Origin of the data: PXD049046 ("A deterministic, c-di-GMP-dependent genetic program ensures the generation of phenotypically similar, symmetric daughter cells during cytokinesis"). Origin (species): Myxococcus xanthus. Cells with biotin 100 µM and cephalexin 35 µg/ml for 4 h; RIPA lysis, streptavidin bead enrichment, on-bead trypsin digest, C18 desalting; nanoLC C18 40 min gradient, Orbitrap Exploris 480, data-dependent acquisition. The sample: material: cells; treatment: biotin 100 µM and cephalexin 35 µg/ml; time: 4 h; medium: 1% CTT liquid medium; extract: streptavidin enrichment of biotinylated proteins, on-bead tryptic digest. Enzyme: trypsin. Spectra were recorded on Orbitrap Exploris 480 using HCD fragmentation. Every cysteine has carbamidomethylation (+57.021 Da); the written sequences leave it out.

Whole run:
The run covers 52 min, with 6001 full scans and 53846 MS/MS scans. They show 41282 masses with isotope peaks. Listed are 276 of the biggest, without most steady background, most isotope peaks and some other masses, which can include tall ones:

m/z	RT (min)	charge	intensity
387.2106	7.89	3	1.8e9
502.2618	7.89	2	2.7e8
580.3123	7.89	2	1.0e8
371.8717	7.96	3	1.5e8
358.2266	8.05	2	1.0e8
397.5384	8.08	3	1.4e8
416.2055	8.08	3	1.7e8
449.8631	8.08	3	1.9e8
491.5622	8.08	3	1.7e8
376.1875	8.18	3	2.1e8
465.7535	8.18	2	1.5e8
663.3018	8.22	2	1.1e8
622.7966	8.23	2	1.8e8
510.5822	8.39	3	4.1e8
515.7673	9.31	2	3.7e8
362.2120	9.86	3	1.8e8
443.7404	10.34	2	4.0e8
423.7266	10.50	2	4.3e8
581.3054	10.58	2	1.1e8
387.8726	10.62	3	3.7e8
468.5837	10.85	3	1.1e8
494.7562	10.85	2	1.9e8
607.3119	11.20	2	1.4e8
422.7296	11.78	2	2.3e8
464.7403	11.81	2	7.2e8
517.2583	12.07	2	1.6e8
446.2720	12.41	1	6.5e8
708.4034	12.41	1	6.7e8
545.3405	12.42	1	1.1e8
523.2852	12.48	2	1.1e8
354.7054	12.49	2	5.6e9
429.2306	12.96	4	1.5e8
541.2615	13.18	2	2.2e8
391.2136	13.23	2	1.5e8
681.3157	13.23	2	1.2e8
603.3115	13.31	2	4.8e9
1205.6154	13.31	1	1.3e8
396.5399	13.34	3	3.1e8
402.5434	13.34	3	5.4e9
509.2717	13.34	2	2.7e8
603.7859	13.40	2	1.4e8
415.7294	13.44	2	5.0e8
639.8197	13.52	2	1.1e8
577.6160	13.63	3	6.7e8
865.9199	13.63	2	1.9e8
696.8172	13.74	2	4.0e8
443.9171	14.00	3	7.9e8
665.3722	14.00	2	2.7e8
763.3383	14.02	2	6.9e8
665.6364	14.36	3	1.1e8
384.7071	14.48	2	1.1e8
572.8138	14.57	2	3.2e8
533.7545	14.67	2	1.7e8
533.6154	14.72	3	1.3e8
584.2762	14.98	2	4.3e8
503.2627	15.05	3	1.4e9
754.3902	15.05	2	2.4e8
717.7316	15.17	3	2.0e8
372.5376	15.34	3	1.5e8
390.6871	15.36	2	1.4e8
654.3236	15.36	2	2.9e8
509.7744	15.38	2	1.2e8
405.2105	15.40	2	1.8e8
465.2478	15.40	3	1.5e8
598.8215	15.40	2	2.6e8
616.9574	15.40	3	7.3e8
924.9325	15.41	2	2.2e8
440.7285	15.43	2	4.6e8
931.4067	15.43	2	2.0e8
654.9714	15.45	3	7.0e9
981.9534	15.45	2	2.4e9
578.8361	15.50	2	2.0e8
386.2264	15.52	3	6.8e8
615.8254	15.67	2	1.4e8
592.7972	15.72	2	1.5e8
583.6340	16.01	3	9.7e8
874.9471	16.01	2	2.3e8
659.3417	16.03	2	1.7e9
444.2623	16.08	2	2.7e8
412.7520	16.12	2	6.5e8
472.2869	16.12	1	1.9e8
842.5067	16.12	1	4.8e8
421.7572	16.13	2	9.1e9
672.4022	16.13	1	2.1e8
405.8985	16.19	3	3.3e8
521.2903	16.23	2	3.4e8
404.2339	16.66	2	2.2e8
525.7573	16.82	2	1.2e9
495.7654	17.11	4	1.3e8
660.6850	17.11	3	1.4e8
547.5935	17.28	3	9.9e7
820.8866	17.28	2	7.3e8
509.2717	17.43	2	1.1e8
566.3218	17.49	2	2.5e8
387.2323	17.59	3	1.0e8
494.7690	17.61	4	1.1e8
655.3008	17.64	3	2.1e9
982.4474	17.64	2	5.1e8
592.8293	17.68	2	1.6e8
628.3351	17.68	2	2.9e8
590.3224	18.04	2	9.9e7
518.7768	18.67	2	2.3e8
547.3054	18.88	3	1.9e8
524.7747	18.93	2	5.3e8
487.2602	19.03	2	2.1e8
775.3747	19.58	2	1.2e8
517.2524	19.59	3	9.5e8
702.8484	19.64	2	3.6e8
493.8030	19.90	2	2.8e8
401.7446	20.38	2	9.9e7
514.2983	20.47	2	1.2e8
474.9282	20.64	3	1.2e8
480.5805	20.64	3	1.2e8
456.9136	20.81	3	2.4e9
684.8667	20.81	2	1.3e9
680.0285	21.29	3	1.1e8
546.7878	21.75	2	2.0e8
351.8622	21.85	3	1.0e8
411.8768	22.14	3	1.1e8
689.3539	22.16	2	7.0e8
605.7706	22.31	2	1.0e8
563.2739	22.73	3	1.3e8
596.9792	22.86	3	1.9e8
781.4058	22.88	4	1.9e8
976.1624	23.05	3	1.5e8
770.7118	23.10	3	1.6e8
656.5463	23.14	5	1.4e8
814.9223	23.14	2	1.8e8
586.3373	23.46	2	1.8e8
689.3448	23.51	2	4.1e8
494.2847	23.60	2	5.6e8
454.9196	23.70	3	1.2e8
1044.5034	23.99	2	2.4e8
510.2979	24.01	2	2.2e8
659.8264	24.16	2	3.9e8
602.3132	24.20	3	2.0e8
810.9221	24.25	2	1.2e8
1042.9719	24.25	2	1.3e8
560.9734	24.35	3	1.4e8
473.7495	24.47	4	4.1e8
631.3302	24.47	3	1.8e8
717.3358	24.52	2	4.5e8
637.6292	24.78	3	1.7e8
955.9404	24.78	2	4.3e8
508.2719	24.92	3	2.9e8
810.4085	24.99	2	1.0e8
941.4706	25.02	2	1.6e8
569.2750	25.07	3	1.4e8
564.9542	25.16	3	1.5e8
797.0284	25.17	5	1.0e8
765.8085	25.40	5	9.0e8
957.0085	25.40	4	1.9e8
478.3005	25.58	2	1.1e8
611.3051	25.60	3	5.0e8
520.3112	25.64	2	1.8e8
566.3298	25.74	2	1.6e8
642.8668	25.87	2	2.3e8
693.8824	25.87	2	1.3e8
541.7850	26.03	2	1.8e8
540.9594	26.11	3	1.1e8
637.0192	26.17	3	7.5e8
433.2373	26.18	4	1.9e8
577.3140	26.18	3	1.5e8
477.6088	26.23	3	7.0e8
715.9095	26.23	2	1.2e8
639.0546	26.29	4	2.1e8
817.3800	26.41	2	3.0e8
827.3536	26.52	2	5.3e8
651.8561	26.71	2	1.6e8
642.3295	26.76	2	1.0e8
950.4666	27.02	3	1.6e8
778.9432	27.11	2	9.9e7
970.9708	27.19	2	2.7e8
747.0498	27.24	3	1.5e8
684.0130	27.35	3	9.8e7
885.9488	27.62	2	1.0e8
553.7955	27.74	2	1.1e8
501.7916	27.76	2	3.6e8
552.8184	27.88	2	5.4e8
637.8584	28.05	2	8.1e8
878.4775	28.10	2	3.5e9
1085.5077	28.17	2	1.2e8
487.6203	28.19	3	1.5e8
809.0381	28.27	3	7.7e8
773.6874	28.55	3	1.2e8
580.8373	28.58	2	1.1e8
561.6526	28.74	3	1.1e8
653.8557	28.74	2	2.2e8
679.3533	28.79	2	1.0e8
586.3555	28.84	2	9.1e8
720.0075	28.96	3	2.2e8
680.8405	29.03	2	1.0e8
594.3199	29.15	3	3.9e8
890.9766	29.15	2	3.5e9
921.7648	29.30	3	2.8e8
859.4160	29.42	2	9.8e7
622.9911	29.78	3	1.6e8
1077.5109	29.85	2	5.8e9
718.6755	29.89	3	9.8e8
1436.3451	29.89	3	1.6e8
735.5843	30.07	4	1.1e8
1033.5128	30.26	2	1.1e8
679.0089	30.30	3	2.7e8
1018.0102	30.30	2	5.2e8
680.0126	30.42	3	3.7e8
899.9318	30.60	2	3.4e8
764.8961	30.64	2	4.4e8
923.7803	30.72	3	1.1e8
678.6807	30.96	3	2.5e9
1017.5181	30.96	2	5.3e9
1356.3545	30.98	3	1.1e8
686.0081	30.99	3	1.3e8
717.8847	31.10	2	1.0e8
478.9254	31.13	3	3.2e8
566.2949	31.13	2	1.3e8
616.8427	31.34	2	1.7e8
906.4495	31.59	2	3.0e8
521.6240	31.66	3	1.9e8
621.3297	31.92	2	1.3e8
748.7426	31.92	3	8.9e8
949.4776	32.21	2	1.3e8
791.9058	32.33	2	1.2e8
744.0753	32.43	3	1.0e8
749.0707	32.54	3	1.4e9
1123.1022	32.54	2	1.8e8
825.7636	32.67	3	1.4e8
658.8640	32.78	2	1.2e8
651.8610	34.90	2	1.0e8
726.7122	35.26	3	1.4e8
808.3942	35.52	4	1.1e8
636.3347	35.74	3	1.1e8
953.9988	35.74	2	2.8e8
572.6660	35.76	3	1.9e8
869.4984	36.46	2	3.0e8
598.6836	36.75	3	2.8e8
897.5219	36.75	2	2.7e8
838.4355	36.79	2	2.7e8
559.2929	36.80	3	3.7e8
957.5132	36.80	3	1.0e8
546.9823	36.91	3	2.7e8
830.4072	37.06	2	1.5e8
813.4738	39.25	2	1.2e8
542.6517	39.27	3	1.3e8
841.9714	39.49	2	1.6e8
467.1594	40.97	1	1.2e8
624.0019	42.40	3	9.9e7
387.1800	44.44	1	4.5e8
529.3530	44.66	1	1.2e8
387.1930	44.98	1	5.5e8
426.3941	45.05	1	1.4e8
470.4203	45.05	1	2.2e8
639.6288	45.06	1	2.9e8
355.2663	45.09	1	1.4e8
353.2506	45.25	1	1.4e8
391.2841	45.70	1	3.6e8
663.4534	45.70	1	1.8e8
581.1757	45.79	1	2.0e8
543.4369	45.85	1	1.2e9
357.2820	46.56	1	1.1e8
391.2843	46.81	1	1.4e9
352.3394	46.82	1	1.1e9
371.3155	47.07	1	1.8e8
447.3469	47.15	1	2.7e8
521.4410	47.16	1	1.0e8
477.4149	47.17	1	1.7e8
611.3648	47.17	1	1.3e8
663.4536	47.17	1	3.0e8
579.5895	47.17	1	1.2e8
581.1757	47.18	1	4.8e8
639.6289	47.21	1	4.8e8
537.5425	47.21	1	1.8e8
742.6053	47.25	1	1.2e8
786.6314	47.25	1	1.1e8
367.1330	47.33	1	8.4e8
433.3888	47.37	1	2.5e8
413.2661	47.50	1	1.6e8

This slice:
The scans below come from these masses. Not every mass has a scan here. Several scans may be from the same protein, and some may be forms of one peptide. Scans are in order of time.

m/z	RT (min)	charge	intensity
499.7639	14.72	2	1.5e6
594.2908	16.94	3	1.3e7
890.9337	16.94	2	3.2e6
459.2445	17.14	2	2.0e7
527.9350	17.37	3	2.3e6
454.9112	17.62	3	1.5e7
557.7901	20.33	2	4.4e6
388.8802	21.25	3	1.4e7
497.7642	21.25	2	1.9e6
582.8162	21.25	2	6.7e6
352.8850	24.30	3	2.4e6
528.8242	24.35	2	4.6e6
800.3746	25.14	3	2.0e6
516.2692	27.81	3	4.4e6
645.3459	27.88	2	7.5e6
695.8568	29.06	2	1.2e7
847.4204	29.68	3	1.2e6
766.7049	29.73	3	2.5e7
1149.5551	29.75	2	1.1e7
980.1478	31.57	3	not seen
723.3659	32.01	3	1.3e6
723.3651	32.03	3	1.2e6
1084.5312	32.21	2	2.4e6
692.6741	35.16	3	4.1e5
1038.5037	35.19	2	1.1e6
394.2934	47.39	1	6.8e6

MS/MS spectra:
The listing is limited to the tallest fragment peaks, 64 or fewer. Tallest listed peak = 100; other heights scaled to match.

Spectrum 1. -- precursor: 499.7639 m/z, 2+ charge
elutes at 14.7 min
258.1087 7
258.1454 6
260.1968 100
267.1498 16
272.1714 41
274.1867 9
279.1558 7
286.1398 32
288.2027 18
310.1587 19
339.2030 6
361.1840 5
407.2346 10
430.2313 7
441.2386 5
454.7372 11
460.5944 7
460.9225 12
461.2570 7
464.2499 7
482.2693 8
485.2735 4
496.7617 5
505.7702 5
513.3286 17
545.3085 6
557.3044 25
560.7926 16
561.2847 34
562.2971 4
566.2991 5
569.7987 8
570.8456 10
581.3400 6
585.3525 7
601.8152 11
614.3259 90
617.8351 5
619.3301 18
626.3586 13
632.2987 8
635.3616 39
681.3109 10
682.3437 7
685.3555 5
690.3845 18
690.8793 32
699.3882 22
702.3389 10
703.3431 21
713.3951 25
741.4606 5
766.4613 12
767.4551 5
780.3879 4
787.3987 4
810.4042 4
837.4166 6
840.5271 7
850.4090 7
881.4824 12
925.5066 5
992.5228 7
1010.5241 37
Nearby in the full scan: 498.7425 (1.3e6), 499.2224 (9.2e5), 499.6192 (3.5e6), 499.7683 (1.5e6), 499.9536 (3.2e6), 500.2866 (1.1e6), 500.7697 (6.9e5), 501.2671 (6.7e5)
Best candidate: GDLVGPVGER (0.50); or anything else (0.50)
Protein: LysM domain protein (MXAN_3001, Q1D813), if the peptide is right
Peak annotations: 361.1840 [y3], 557.3044 [y5], 279.1558 [y5++], 614.3259 [y6], 713.3951 [y7], 286.1398 [b3], 258.1454 [a3]

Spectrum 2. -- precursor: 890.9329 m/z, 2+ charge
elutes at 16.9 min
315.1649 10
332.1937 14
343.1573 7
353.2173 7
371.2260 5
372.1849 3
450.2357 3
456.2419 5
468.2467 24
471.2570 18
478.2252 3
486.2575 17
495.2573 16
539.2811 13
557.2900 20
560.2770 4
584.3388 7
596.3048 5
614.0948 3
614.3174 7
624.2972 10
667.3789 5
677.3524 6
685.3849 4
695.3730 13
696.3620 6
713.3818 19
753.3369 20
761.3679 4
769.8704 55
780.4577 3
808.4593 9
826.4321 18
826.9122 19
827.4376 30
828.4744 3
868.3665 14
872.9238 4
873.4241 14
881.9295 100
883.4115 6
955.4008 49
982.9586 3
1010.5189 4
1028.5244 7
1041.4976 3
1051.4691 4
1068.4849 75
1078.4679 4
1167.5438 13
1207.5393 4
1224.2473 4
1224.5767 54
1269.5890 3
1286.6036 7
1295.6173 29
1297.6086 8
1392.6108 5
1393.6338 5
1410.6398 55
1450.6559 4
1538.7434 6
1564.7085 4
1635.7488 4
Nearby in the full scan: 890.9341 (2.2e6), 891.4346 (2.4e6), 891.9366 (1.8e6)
Best candidate: ELKDAGVLSDEEYNAK (0.99)
Protein: SPFH domain-containing protein (HNV28_27970, A0A4Y6CEV3)
Peak annotations: 332.1937 [y3], 495.2573 [y4], 624.2972 [y5], 753.3369 [y6], 868.3665 [y7], 955.4008 [y8], 1068.4849 [y9], 1167.5438 [y10], 1224.5767 [y11], 1295.6173 [y12], 1410.6398 [y13], 1538.7434 [y14], 769.8704 [y14++], 371.2260 [b3], 486.2575 [b4], 557.2900 [b5], 614.3174 [b6], 713.3818 [b7], 1028.5244 [b10], 1286.6036 [b12], 315.1649 [y3-NH3], 478.2252 [y4-NH3], 1051.4691 [y9-NH3], 1207.5393 [y11-NH3], 1392.6108 [y13-H2O], 1393.6338 [y13-NH3], 761.3679 [y14-NH3++], 353.2173 [b3-H2O], 468.2467 [b4-H2O], 539.2811 [b5-H2O], 596.3048 [b6-H2O], 695.3730 [b7-H2O], 696.3620 [b7-NH3], 808.4593 [b8-H2O], 1010.5189 [b10-H2O], 1269.5890 [b12-NH3], 685.3849 [a7], 881.9295 [parent-H2O++], 372.1849 [int(KDAG)]

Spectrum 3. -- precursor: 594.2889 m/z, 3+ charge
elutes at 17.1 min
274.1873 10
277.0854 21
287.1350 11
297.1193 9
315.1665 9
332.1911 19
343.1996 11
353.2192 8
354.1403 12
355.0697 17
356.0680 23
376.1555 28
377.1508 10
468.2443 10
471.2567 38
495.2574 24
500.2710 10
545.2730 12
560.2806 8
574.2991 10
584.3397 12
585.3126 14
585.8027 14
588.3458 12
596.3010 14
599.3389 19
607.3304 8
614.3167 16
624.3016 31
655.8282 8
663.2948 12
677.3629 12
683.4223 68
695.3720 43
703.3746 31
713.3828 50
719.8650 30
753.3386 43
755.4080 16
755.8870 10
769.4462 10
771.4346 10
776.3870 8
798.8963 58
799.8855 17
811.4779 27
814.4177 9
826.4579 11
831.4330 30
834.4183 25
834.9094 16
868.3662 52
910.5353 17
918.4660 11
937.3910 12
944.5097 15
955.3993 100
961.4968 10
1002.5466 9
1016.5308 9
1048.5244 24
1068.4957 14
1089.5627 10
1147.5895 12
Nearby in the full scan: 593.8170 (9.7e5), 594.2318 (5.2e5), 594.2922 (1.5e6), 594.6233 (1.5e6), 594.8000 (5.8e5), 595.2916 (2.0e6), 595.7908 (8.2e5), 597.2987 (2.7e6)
The same neutral mass as scan 2, in a different charge state and at about the same time. Recurring here: that scan's b7, y3, y4, y5, y6, y7, y8 and y9.
Best candidate: ELKDAGVLSDEEYNAK (0.99)
Protein: SPFH domain-containing protein (HNV28_27970, A0A4Y6CEV3)
Peak annotations: 332.1911 [y3], 495.2574 [y4], 624.3016 [y5], 753.3386 [y6], 868.3662 [y7], 955.3993 [y8], 1068.4957 [y9], 614.3167 [b6], 713.3828 [b7], 826.4579 [b8], 315.1665 [y3-NH3], 937.3910 [y8-H2O], 353.2192 [b3-H2O], 468.2443 [b4-H2O], 596.3010 [b6-H2O], 695.3720 [b7-H2O]
Likely also present: LASAGAYVSGKLGDDGATK/3 at m/z 594.31, with 343.1996 [b4], 471.2567 [b6], 663.2948 [y7], 961.4968 [y10], 1048.5244 [y11], 1147.5895 [y12]

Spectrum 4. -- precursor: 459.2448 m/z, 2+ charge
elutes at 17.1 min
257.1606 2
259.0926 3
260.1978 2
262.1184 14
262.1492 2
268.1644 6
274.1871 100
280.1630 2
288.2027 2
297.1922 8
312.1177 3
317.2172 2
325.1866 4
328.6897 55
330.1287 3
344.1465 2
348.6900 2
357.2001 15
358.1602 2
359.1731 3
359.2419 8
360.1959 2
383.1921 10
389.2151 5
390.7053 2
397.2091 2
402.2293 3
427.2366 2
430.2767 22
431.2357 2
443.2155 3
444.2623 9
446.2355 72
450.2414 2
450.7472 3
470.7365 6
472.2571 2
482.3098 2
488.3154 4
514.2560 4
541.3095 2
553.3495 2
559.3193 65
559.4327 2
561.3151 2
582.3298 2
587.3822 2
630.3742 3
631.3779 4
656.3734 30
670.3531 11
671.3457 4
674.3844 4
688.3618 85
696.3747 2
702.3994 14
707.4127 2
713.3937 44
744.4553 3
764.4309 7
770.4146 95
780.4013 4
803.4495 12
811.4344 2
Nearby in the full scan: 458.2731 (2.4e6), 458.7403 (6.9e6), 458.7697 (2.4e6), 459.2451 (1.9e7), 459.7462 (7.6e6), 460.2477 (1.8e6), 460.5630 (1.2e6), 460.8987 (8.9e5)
Best candidate: FGGPIGDVR (0.99)
Protein: SPFH domain-containing protein (HNV28_27970, A0A4Y6CEV3)
Peak annotations: 274.1871 [y2], 389.2151 [y3], 446.2355 [y4], 559.3193 [y5], 280.1630 [y5++], 656.3734 [y6], 328.6897 [y6++], 713.3937 [y7], 357.2001 [y7++], 770.4146 [y8], 262.1184 [b3], 359.1731 [b4], 472.2571 [b5], 257.1606 [y2-NH3], 541.3095 [y5-H2O], 348.6900 [y7-NH3++], 444.2623 [a5], 450.2414 [parent-H2O++], 268.1644 [int(GPI)], 325.1866 [int(GGPI)], 383.1921 [int(PIGD)]

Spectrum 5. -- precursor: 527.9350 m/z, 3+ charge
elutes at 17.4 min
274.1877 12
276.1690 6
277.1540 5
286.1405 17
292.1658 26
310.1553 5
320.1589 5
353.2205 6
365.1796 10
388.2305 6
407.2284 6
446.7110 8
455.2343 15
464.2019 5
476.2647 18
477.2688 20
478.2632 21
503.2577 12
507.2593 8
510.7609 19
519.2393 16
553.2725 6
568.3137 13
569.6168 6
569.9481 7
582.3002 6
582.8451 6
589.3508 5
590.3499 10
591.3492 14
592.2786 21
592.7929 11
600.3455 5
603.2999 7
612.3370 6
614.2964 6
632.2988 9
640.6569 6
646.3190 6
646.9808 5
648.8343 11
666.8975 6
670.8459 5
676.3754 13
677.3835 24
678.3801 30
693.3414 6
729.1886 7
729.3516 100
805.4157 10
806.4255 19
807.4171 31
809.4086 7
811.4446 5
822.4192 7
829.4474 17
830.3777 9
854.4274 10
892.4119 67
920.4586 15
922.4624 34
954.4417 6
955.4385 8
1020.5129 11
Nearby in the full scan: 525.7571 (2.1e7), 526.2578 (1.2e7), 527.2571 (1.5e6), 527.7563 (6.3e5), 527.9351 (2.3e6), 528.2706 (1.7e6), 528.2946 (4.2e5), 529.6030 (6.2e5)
Best candidate: GDIIYKYPEN[Deamidated]NVR (0.90); or GDIIYKYPENN[Deamidated]VR (0.10)
Localization is not certain.
Protein: SPFH domain-containing protein (HNV28_27970, A0A4Y6CEV3)
Peak annotations for the first candidate: 274.1877 [y2], 388.2305 [y3], 503.2577 [y4], 632.2988 [y5], 729.3516 [y6], 365.1796 [y6++], 892.4119 [y7], 446.7110 [y7++], 1020.5129 [y8], 510.7609 [y8++], 648.8343 [y10++], 286.1405 [b3], 614.2964 [y5-H2O], 568.3137 [int(IYKY)]

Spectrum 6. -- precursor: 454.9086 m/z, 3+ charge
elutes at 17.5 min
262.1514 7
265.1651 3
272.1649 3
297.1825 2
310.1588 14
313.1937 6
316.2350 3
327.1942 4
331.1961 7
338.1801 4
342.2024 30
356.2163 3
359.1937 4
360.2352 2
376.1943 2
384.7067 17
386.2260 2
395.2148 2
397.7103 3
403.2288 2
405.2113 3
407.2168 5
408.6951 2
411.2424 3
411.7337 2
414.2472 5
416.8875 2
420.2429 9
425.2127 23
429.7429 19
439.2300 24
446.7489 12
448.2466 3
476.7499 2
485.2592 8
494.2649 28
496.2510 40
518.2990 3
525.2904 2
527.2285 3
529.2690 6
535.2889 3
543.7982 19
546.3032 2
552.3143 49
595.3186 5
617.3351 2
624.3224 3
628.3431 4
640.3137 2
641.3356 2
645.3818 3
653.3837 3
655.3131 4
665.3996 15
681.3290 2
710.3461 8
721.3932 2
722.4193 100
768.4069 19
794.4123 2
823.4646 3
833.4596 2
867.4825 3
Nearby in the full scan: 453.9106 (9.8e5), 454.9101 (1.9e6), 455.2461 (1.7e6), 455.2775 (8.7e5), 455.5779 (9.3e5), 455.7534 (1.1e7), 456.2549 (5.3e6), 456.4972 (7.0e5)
Best candidate: K[Biotin]LGKDVAYSR (0.75); or KLGK[Biotin]DVAYSR (0.15)
Localization is not certain.
Protein: SPFH domain-containing protein (HNV28_27970, A0A4Y6CEV3)
Peak annotations for the first candidate: 262.1514 [y2], 425.2127 [y3], 496.2510 [y4], 595.3186 [y5], 710.3461 [y6], 525.2904 [b3], 653.3837 [b4], 327.1942 [b4++], 768.4069 [b5], 384.7067 [b5++], 867.4825 [b6], 439.2300 [y8-H2O++], 376.1943 [b5-NH3++]

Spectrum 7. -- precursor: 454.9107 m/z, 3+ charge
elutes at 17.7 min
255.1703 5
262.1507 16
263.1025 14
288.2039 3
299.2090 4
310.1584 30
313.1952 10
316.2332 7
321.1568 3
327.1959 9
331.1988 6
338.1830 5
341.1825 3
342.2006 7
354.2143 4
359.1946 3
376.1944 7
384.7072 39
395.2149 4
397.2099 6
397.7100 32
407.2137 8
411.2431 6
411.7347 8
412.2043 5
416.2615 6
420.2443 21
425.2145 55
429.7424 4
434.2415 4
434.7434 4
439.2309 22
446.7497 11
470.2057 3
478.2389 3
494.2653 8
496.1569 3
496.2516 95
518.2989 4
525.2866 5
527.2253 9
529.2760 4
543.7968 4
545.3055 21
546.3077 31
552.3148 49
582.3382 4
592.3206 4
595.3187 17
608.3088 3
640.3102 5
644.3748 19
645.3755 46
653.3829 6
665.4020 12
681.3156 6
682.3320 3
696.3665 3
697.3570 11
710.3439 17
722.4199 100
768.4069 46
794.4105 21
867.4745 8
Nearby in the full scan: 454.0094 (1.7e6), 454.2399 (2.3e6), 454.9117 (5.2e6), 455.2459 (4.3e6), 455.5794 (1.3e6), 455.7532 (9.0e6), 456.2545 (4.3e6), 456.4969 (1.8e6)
Best candidate: KLGK[Biotin]DVAYSR (0.50); or K[Biotin]LGKDVAYSR (0.35)
Localization is not certain.
Protein: SPFH domain-containing protein (HNV28_27970, A0A4Y6CEV3)
Peak annotations for the first candidate: 262.1507 [y2], 425.2145 [y3], 496.2516 [y4], 595.3187 [y5], 710.3439 [y6], 299.2090 [b3], 653.3829 [b4], 327.1959 [b4++], 768.4069 [b5], 384.7072 [b5++], 867.4745 [b6], 434.2415 [b6++], 478.2389 [y4-H2O], 376.1944 [b5-NH3++], 525.2866 [int(LGK[Biotin])], 527.2253 [int(GK[Biotin]D)], 640.3102 [int(LGK[Biotin]D)], 434.7434 [b6++ M+1]

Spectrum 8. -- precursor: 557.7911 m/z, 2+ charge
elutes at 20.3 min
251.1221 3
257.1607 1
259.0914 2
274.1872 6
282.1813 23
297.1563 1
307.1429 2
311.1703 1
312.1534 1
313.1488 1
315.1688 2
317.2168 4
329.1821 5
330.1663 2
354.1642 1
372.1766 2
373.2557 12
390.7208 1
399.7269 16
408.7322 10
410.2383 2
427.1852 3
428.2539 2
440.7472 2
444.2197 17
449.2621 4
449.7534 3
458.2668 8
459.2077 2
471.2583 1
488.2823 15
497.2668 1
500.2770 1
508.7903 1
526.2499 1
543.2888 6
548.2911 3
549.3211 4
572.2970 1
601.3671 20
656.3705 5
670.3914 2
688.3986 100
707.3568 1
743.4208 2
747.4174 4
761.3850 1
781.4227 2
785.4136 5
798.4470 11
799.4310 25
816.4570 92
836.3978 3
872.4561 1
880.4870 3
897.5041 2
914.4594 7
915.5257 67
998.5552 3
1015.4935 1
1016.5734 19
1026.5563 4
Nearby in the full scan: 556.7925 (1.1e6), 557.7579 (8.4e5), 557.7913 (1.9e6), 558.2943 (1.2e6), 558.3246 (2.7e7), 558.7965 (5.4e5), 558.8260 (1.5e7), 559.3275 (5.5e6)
Best candidate: SLEELVPGDR (0.90)
Protein: LysM domain protein (MXAN_3001, Q1D813)
Peak annotations: 444.2197 [y4], 543.2888 [y5], 656.3705 [y6], 785.4136 [y7], 914.4594 [y8], 330.1663 [b3], 459.2077 [b4], 572.2970 [b5], 312.1534 [b3-H2O]
Likely also present: VTVQSLDVVR/2 at m/z 558.32, with 274.1872 [y2], 373.2557 [y3], 488.2823 [y4], 601.3671 [y5], 688.3986 [y6], 816.4570 [y7], 915.5257 [y8], 1016.5734 [y9]

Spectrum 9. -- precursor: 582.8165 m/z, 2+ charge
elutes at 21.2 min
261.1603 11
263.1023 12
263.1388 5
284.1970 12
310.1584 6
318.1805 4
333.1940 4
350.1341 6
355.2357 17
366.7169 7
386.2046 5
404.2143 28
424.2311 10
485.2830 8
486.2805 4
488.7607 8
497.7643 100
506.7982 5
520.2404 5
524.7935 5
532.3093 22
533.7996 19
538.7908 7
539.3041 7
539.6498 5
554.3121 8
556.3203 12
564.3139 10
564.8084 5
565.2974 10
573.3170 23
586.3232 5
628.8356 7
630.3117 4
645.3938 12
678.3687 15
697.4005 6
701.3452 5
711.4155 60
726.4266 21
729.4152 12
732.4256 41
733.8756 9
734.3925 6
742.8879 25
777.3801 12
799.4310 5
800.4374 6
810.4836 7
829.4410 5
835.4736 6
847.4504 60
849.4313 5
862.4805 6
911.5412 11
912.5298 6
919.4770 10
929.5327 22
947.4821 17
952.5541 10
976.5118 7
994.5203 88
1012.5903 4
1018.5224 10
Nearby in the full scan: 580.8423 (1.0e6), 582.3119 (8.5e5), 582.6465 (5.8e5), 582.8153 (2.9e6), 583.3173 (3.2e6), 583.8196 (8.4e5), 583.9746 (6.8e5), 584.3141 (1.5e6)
Best candidate: GIFDSIKGEAK (0.99)
Protein: SPFH domain-containing protein (HNV28_27970, A0A4Y6CEV3)
Peak annotations: 404.2143 [y4], 532.3093 [y5], 645.3938 [y6], 732.4256 [y7], 366.7169 [y7++], 847.4504 [y8], 424.2311 [y8++], 994.5203 [y9], 497.7643 [y9++], 554.3121 [y10++], 318.1805 [b3], 520.2404 [b5], 947.4821 [b9], 1018.5224 [b10], 386.2046 [y4-H2O], 829.4410 [y8-H2O], 976.5118 [y9-H2O], 488.7607 [y9-H2O++], 800.4374 [b8-H2O], 261.1603 [int(IF)], 263.1023 [int(FD)], 350.1341 [int(FDS)]

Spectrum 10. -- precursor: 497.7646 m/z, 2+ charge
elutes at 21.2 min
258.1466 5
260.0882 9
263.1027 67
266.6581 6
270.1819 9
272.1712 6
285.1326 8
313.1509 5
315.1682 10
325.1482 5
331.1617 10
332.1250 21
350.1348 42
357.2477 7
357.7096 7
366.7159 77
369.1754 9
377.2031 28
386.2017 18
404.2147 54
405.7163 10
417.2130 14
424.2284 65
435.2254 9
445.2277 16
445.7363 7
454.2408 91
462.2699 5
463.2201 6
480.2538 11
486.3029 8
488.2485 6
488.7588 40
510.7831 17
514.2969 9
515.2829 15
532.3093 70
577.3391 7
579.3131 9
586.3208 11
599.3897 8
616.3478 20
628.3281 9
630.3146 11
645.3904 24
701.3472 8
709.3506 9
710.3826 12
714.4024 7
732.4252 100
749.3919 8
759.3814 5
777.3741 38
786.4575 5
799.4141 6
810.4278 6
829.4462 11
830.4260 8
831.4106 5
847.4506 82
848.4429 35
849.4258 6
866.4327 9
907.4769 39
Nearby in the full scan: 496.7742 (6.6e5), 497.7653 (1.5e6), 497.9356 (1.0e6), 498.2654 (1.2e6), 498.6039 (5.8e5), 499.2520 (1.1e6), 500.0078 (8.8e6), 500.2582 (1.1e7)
Compared with scan 9, the neutral mass is about 170.10 Da lighter. The two peak together, so the shorter may have broken off the longer in the ion source. Shared peaks include scan 9's y4, y5, y6, y7, y7++, y8 and y8++. Shifted by that mass: that scan's b5 to 350.1348 (b3 here), b9 to 777.3741 (b7 here).
Best candidate: FDSIKGEAK (0.99)
Protein: SPFH domain-containing protein (HNV28_27970, A0A4Y6CEV3)
Peak annotations: 404.2147 [y4], 532.3093 [y5], 266.6581 [y5++], 645.3904 [y6], 732.4252 [y7], 366.7159 [y7++], 847.4506 [y8], 424.2284 [y8++], 263.1027 [b2], 350.1348 [b3], 463.2201 [b4], 777.3741 [b7], 386.2017 [y4-H2O], 514.2969 [y5-H2O], 515.2829 [y5-NH3], 258.1466 [y5-NH3++], 357.7096 [y7-H2O++], 829.4462 [y8-H2O], 830.4260 [y8-NH3], 332.1250 [b3-H2O], 435.2254 [a4], 488.7588 [parent-H2O++], 315.1682 [int(KGE)]

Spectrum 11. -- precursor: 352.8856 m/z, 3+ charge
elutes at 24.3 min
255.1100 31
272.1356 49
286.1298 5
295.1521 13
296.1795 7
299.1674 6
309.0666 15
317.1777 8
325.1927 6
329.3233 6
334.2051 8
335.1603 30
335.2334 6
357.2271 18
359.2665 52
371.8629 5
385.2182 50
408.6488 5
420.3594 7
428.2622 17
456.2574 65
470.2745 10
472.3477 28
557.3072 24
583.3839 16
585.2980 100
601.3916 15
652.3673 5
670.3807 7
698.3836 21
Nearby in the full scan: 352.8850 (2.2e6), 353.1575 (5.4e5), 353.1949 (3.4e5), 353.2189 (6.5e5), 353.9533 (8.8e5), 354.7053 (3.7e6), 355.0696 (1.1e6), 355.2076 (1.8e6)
Best candidate: DRIAELLVK (0.99)
Protein: SPFH domain-containing protein (HNV28_27970, A0A4Y6CEV3)
Peak annotations: 359.2665 [y3], 472.3477 [y4], 601.3916 [y5], 272.1356 [b2], 385.2182 [b3], 456.2574 [b4], 585.2980 [b5], 698.3836 [b6], 583.3839 [y5-H2O], 255.1100 [b2-NH3], 357.2271 [a3], 428.2622 [a4], 557.3072 [a5], 470.2745 [int(RIAE)]

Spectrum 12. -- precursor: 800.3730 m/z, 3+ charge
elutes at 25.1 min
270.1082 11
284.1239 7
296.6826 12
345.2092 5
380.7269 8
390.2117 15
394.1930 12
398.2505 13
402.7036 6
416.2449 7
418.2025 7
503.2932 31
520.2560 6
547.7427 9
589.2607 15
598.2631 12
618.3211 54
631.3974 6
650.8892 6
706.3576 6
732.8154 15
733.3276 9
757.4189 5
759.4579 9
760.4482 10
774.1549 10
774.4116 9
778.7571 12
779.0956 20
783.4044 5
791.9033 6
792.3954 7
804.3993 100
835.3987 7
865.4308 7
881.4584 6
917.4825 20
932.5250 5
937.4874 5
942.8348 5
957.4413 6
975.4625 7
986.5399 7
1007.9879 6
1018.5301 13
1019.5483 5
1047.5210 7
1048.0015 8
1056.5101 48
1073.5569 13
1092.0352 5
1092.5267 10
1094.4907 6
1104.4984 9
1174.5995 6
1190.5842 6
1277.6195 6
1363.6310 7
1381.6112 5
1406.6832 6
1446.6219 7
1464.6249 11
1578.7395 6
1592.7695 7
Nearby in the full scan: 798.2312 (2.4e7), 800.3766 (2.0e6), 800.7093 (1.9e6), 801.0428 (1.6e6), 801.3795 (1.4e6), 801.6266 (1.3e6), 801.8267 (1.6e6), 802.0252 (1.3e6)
Best candidate: ESAPGEVHSVESGDTLWDLSQR (0.99)
Protein: LysM domain protein (MXAN_3001, Q1D813)
Peak annotations: 390.2117 [y3], 503.2932 [y4], 618.3211 [y5], 804.3993 [y6], 402.7036 [y6++], 917.4825 [y7], 1018.5301 [y8], 1190.5842 [y10], 1277.6195 [y11], 1592.7695 [y14], 1007.9879 [y18++], 1056.5101 [y19++], 1092.0352 [y20++], 1381.6112 [b14], 394.1930 [y6-NH3++], 1048.0015 [y19-NH3++], 270.1082 [b3-H2O], 975.4625 [b10-H2O], 1104.4984 [b11-H2O], 1464.6249 [b15-H2O], 732.8154 [b15-H2O++], 284.1239 [int(PGE)], 520.2560 [int(PGEVH)]

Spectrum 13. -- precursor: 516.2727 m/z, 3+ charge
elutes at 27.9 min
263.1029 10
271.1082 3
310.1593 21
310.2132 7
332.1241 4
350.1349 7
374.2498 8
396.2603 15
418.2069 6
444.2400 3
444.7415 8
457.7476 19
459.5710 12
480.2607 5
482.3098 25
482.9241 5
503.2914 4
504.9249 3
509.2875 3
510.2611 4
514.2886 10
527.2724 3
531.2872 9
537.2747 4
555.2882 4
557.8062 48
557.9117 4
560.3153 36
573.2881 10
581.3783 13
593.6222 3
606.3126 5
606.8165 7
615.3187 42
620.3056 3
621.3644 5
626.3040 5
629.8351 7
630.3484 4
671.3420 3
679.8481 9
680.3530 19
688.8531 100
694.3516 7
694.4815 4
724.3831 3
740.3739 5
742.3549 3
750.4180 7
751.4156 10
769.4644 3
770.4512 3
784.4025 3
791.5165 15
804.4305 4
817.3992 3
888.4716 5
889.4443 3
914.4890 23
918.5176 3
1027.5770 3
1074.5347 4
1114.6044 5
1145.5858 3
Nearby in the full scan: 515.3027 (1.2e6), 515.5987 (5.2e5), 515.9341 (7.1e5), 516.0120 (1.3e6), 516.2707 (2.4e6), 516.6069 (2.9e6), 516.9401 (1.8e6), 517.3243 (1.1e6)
Relative to scan 9, this peptide measures about 382.18 Da heavier. Shifted by that mass, divided by the ion's charge: that scan's y5 to 914.4890 (y6 here), y6 to 1027.5770 (y7 here), y7 to 1114.6044 (y8 here), y7++ to 557.8062 (y8++ here), y8++ to 615.3187 (y9++ here).
Best candidate: GIFDSIK[Biotin]GEAKR (0.90)
Protein: SPFH domain-containing protein (HNV28_27970, A0A4Y6CEV3)
Peak annotations: 374.2498 [y3], 503.2914 [y4], 560.3153 [y5], 914.4890 [y6], 457.7476 [y6++], 1027.5770 [y7], 514.2886 [y7++], 1114.6044 [y8], 557.8062 [y8++], 615.3187 [y9++], 688.8531 [y10++], 459.5710 [y10+++], 606.3126 [y9-H2O++], 679.8481 [y10-H2O++], 263.1029 [int(FD)], 332.1241 [int(FDS-H2O)], 350.1349 [int(FDS)], 606.8165 [y9-H2O++ M+1]

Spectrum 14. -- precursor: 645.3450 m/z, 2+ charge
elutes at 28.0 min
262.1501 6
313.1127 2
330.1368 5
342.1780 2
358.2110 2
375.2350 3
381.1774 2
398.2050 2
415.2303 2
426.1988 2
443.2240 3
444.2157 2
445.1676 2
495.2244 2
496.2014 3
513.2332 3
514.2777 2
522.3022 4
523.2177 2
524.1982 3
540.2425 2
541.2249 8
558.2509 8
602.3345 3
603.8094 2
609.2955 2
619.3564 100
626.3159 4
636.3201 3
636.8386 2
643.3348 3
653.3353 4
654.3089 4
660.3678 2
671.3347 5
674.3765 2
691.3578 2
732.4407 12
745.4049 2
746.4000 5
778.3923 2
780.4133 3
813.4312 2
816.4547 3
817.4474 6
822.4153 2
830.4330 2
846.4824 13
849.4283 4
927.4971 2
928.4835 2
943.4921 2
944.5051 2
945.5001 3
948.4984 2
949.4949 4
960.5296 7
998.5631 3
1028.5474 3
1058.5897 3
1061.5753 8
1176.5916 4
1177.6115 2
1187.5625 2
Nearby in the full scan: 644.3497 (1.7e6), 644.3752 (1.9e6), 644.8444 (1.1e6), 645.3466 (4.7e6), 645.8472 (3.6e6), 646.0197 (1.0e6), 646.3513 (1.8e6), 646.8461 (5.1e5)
Best candidate: LDTNNIPFLSR (0.99)
Protein: SPFH domain-containing protein (HNV28_27970, A0A4Y6CEV3)
Peak annotations: 262.1501 [y2], 375.2350 [y3], 522.3022 [y4], 619.3564 [y5], 732.4407 [y6], 846.4824 [y7], 960.5296 [y8], 1061.5753 [y9], 1176.5916 [y10], 558.2509 [b5], 671.3347 [b6], 1028.5474 [b9], 358.2110 [y3-NH3], 602.3345 [y5-NH3], 415.2303 [y7-NH3++], 943.4921 [y8-NH3], 426.1988 [b4-H2O], 540.2425 [b5-H2O], 541.2249 [b5-NH3], 654.3089 [b6-NH3], 636.8386 [parent-NH3++], 342.1780 [int(NNI)], 443.2240 [int(TNNI)], 445.1676 [int(DTNN)]

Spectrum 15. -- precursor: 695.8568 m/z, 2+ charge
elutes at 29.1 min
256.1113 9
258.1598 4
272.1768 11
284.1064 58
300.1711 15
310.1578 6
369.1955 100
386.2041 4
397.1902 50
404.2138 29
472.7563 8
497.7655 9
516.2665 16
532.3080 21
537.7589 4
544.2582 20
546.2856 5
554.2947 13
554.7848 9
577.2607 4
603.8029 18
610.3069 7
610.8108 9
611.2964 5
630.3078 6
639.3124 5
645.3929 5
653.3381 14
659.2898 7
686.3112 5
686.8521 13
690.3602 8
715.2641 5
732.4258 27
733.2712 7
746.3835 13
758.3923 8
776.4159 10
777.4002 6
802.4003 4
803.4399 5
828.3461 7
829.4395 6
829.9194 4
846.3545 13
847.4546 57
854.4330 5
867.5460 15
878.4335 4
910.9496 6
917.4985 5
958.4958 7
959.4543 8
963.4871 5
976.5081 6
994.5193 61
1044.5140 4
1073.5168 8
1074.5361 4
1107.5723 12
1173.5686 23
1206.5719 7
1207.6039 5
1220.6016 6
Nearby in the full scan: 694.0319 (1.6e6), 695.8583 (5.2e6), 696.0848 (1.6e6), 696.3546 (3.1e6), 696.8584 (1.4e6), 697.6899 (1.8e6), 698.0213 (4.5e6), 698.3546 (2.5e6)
Best candidate: no confident match

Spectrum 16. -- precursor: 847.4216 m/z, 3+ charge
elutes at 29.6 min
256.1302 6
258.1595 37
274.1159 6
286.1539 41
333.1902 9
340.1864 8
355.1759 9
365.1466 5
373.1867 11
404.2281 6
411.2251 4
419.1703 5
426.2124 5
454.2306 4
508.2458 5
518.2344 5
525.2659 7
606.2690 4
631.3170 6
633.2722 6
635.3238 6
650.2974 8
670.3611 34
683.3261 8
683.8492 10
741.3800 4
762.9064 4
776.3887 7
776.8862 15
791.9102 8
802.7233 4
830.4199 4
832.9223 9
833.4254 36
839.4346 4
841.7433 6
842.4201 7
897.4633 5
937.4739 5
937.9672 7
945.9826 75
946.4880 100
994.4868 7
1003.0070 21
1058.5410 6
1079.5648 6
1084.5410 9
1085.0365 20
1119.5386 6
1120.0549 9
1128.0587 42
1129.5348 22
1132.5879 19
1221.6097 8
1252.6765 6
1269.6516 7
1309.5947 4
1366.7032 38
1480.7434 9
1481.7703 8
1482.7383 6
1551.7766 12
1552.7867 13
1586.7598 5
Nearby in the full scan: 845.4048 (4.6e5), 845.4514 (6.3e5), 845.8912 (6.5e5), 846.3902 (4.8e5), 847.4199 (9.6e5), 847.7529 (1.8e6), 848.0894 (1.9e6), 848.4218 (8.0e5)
Best candidate: VWSYNPEIANPHWIYPGNQVR (0.99)
Protein: LysM domain protein (MXAN_3001, Q1D813)
Peak annotations: 670.3611 [y6], 833.4254 [y7], 1132.5879 [y9], 1269.6516 [y10], 635.3238 [y10++], 1366.7032 [y11], 683.8492 [y11++], 1480.7434 [y12], 1551.7766 [y13], 776.3887 [y13++], 832.9223 [y14++], 897.4633 [y15++], 945.9826 [y16++], 1003.0070 [y17++], 1084.5410 [y18++], 1128.0587 [y19++], 286.1539 [b2], 373.1867 [b3], 650.2974 [b5], 937.4739 [y16-NH3++], 994.4868 [y17-NH3++], 1119.5386 [y19-NH3++], 355.1759 [b3-H2O], 518.2344 [b4-H2O], 633.2722 [b5-NH3], 258.1595 [a2], 841.7433 [parent-NH3+++], 274.1159 [int(WS)], 340.1864 [int(PEI)], 365.1466 [int(SYN)], 411.2251 [int(PEIA)], 454.2306 [int(NPEI)], 525.2659 [int(PEIAN)], 937.9672 [y16-NH3++ M+1], 946.4880 [y16++ M+1], 1085.0365 [y18++ M+1], 1552.7867 [y13 M+1]

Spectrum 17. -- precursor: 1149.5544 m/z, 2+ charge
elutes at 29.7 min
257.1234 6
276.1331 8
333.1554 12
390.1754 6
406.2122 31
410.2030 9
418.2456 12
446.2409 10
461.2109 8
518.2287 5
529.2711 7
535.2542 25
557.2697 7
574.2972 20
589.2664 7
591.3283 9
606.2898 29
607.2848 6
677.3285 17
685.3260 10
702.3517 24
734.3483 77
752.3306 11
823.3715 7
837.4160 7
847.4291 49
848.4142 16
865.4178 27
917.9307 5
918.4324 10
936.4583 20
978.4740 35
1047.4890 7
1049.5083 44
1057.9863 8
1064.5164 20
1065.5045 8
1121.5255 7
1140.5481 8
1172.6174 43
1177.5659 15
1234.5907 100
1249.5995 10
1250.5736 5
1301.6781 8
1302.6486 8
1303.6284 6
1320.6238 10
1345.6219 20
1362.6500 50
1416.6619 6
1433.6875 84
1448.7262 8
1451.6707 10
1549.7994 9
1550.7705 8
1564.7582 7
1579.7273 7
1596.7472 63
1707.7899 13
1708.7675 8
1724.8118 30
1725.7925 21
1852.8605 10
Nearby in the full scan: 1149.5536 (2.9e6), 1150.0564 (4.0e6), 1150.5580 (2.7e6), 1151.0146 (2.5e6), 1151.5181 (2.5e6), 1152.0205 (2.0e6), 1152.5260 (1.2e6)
Best candidate: LAGGFQQYAQGQAMLGAAEGMAK (0.99)
Protein: SPFH domain-containing protein (HNV28_27970, A0A4Y6CEV3)
Peak annotations: 406.2122 [y4], 535.2542 [y5], 606.2898 [y6], 677.3285 [y7], 734.3483 [y8], 847.4291 [y9], 978.4740 [y10], 1049.5083 [y11], 1177.5659 [y12], 1234.5907 [y13], 1362.6500 [y14], 1433.6875 [y15], 1596.7472 [y16], 1724.8118 [y17], 1852.8605 [y18], 446.2409 [b5], 574.2972 [b6], 702.3517 [b7], 865.4178 [b8], 936.4583 [b9], 1064.5164 [b10], 1121.5255 [b11], 1249.5995 [b12], 1320.6238 [b13], 1451.6707 [b14], 1564.7582 [b15], 518.2287 [y5-NH3], 589.2664 [y6-NH3], 1345.6219 [y14-NH3], 1416.6619 [y15-NH3], 1579.7273 [y16-NH3], 1707.7899 [y17-NH3], 917.9307 [y18-H2O++], 557.2697 [b6-NH3], 685.3260 [b7-NH3], 1047.4890 [b10-NH3], 418.2456 [a5], 1140.5481 [parent-H2O++], 257.1234 [int(QQ)], 276.1331 [int(FQ)], 333.1554 [int(GFQ)], 390.1754 [int(GGFQ)], 461.2109 [int(GFQQ)], 918.4324 [y18-H2O++ M+1]

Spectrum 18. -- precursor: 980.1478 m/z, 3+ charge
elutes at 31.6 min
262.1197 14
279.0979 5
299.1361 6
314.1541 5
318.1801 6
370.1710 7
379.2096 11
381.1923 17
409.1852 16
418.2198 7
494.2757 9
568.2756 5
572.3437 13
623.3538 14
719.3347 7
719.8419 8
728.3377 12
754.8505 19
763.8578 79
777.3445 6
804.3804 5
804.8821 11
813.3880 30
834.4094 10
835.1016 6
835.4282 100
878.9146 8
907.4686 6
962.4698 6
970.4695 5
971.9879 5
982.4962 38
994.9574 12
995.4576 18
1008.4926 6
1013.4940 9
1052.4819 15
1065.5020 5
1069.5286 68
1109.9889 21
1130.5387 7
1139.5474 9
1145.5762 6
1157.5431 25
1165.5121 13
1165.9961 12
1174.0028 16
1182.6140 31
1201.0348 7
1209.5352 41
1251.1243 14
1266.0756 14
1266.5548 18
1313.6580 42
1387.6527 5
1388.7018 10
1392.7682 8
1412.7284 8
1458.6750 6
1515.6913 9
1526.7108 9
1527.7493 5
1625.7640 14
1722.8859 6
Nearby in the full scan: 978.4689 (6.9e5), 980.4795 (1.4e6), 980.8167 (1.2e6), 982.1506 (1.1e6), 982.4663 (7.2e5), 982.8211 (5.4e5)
Best candidate: ELDEAGRIEGSPSNAVMLSFPDSVYVR (0.90)
Protein: LysM domain protein (MXAN_3001, Q1D813)
Peak annotations: 623.3538 [y5], 835.4282 [y7], 418.2198 [y7++], 982.4962 [y8], 1069.5286 [y9], 1182.6140 [y10], 1313.6580 [y11], 1412.7284 [y12], 1013.4940 [b9], 1157.5431 [b11], 728.3377 [b14++], 1526.7108 [b15], 763.8578 [b15++], 1625.7640 [b16], 813.3880 [b16++], 878.9146 [b17++], 834.4094 [y15-NH3++], 1139.5474 [b11-H2O], 719.3347 [b14-H2O++], 754.8505 [b15-H2O++], 804.3804 [b16-H2O++], 804.8821 [b16-NH3++], 970.4695 [b19-NH3++], 299.1361 [int(PSN)], 370.1710 [int(PSNA)], 719.8419 [b14-H2O++ M+1]
Likely also present: GFGFIAQDDGGADVFCHHTAIQTDGFR/3 at m/z 980.44, with 262.1197 [b3], 379.2096 [y3], 409.1852 [b4], 907.4686 [y8], 1145.5762 [y10]

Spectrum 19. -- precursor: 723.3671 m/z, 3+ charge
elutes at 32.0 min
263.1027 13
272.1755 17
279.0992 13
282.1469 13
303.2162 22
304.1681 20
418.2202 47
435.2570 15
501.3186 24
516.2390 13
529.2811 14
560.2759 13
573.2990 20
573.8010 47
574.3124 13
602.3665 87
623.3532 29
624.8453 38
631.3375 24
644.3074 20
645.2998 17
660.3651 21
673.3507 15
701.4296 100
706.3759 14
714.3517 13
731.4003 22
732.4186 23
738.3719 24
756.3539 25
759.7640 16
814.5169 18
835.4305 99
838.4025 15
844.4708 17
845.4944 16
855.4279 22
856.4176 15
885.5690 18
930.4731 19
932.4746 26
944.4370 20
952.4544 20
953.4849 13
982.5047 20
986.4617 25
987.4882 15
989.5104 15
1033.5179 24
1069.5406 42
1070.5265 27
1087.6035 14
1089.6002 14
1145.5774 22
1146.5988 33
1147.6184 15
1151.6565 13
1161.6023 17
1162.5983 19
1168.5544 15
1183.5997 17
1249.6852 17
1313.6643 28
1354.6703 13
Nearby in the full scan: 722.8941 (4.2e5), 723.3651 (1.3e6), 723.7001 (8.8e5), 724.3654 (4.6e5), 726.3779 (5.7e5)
Relative to scan 18, this peptide measures about 770.34 Da lighter. Shared peaks include scan 18's y5, y7, y7++, y8, y9 and y11. Shifted by that mass: that scan's b15 to 756.3539 (b8 here), b16 to 855.4279 (b9 here).
Best candidate: IEGSPSNAVMLSFPDSVYVR (0.90)
Protein: LysM domain protein (MXAN_3001, Q1D813)
Peak annotations: 623.3532 [y5], 738.3719 [y6], 835.4305 [y7], 418.2202 [y7++], 982.5047 [y8], 1069.5406 [y9], 1313.6643 [y11], 756.3539 [b8], 855.4279 [b9], 986.4617 [b10], 282.1469 [b3-H2O], 838.4025 [b9-NH3], 1168.5544 [b12-H2O]

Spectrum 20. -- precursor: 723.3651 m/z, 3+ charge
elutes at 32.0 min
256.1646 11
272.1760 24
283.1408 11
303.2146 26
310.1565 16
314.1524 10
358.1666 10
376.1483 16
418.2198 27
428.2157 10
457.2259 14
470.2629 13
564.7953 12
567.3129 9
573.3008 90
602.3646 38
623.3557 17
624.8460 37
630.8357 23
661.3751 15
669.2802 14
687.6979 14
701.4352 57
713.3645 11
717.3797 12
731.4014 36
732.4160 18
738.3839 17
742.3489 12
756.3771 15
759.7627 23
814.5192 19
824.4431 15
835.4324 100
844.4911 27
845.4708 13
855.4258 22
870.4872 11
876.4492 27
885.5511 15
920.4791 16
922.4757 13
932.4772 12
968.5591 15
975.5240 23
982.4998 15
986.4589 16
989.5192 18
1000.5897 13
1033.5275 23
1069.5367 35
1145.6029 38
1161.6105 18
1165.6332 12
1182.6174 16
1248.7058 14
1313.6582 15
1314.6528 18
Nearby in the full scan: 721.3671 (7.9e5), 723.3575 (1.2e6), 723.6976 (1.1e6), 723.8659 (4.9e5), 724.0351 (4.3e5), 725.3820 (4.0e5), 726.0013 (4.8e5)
Same precursor as scan 19 and at about the same time. The peaks in common include that scan's b10, y5, y6, y7, y7++, y8, y9 and y11.
Best candidate: IEGSPSNAVMLSFPDSVYVR (0.90)
Protein: LysM domain protein (MXAN_3001, Q1D813)
Peak annotations: 623.3557 [y5], 738.3839 [y6], 835.4324 [y7], 418.2198 [y7++], 982.4998 [y8], 1069.5367 [y9], 1182.6174 [y10], 1313.6582 [y11], 855.4258 [b9], 986.4589 [b10], 1314.6528 [y11 M+1]

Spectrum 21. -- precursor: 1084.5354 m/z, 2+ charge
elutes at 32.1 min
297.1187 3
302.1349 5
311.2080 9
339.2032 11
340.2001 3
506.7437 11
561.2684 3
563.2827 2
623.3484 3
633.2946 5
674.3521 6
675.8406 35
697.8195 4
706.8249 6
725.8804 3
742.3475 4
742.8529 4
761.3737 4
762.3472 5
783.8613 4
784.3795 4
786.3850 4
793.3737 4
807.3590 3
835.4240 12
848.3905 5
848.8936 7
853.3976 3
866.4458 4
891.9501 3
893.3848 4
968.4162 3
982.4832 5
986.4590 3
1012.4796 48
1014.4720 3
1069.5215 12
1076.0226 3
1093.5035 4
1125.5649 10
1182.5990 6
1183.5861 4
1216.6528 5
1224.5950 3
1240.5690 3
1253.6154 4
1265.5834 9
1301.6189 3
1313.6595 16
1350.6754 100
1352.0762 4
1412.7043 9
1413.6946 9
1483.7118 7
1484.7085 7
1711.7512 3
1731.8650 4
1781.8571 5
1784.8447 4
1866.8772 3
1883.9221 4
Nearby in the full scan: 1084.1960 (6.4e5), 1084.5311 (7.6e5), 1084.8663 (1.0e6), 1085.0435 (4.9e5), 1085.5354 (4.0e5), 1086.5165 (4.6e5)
Same neutral mass as scan 20, at another charge and at about the same time. Shared peaks include scan 20's b10, y5, y7, y8, y9, y10 and y11.
Best candidate: IEGSPSNAVMLSFPDSVYVR (0.90)
Protein: LysM domain protein (MXAN_3001, Q1D813)
Peak annotations: 623.3484 [y5], 835.4240 [y7], 982.4832 [y8], 1069.5215 [y9], 1182.5990 [y10], 1313.6595 [y11], 1412.7043 [y12], 1781.8571 [y16], 986.4590 [b10], 1413.6946 [b14-NH3], 1076.0226 [parent-NH3++]

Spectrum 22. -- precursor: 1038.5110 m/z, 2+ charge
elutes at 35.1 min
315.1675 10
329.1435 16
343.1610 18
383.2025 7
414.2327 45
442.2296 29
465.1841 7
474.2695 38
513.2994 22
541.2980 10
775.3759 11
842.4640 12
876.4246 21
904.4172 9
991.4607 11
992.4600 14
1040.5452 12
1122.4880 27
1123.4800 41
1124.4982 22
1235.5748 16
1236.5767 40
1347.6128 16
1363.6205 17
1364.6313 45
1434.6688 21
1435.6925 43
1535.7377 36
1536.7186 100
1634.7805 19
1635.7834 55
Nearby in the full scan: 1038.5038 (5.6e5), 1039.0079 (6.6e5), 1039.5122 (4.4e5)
Best candidate: VGDGIVTAQIMDTWDGIER (0.99)
Protein: LysM domain protein (MXAN_3001, Q1D813)
Peak annotations: 474.2695 [y4], 775.3759 [y6], 876.4246 [y7], 991.4607 [y8], 1122.4880 [y9], 1235.5748 [y10], 1363.6205 [y11], 1434.6688 [y12], 1535.7377 [y13], 1634.7805 [y14], 329.1435 [b4], 442.2296 [b5], 541.2980 [b6], 414.2327 [a5], 513.2994 [a6], 343.1610 [int(GDGI)]

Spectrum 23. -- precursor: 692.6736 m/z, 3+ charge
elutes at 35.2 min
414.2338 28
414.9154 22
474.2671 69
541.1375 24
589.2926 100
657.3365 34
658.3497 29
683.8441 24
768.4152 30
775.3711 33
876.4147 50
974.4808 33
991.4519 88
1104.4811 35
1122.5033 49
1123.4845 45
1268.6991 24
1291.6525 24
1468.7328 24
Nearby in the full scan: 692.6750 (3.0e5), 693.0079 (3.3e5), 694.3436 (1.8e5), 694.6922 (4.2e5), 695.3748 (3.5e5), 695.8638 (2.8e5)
Same neutral mass as scan 22, at another charge and at about the same time. The peaks in common include that scan's y4, y6, y7, y8 and y9.
Best candidate: VGDGIVTAQIMDTWDGIER (0.90)
Protein: LysM domain protein (MXAN_3001, Q1D813)
Peak annotations: 474.2671 [y4], 589.2926 [y5], 775.3711 [y6], 876.4147 [y7], 991.4519 [y8], 1122.5033 [y9], 1104.4811 [y9-H2O], 414.2338 [int(TAQI)]

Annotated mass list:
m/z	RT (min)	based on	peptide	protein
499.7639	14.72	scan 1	GDLVGPVGER (only a guess)	LysM domain protein (Q1D813), if the peptide is right
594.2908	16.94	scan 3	ELKDAGVLSDEEYNAK	SPFH domain-containing protein (A0A4Y6CEV3)
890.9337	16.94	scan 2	ELKDAGVLSDEEYNAK	SPFH domain-containing protein (A0A4Y6CEV3)
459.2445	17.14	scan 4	FGGPIGDVR	SPFH domain-containing protein (A0A4Y6CEV3)
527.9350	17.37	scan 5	GDIIYKYPEN[Deamidated]NVR (site uncertain)	SPFH domain-containing protein (A0A4Y6CEV3)
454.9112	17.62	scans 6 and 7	K[Biotin]LGKDVAYSR (site uncertain)	SPFH domain-containing protein (A0A4Y6CEV3)
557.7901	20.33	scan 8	SLEELVPGDR	LysM domain protein (Q1D813)
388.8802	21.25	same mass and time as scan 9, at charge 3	GIFDSIKGEAK	SPFH domain-containing protein (A0A4Y6CEV3)
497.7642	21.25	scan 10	FDSIKGEAK	SPFH domain-containing protein (A0A4Y6CEV3)
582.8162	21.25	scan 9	GIFDSIKGEAK	SPFH domain-containing protein (A0A4Y6CEV3)
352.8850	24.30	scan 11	DRIAELLVK	SPFH domain-containing protein (A0A4Y6CEV3)
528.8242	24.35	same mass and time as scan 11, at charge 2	DRIAELLVK	SPFH domain-containing protein (A0A4Y6CEV3)
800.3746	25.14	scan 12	ESAPGEVHSVESGDTLWDLSQR	LysM domain protein (Q1D813)
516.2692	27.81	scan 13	GIFDSIK[Biotin]GEAKR	SPFH domain-containing protein (A0A4Y6CEV3)
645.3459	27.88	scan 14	LDTNNIPFLSR	SPFH domain-containing protein (A0A4Y6CEV3)
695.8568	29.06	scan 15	unknown	-
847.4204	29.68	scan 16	VWSYNPEIANPHWIYPGNQVR	LysM domain protein (Q1D813)
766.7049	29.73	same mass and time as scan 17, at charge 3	LAGGFQQYAQGQAMLGAAEGMAK	SPFH domain-containing protein (A0A4Y6CEV3)
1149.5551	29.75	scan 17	LAGGFQQYAQGQAMLGAAEGMAK	SPFH domain-containing protein (A0A4Y6CEV3)
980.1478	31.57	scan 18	ELDEAGRIEGSPSNAVMLSFPDSVYVR	LysM domain protein (Q1D813)
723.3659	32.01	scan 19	IEGSPSNAVMLSFPDSVYVR	LysM domain protein (Q1D813)
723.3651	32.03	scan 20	IEGSPSNAVMLSFPDSVYVR	LysM domain protein (Q1D813)
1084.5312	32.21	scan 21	IEGSPSNAVMLSFPDSVYVR	LysM domain protein (Q1D813)
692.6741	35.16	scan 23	VGDGIVTAQIMDTWDGIER	LysM domain protein (Q1D813)
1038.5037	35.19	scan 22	VGDGIVTAQIMDTWDGIER	LysM domain protein (Q1D813)
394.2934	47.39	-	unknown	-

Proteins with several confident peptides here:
- Scans 2, 3, 4, 5, 6, 7, 9, 10, 11, 13, 14 and 17: 10 peptides of SPFH domain-containing protein (HNV28_27970, A0A4Y6CEV3). These scans cover residues 2-13, 24-36, 68-78, 106-114, 169-177, 233-265 and 326-341 of its 349 residues.
- Scans 8, 12, 16, 18, 19, 20, 21, 22 and 23: 6 peptides of LysM domain protein (MXAN_3001, Q1D813). These scans cover residues 74-95, 106-126, 186-212, 258-276 and 389-398 of its 411 residues. Scan 1 may belong here too.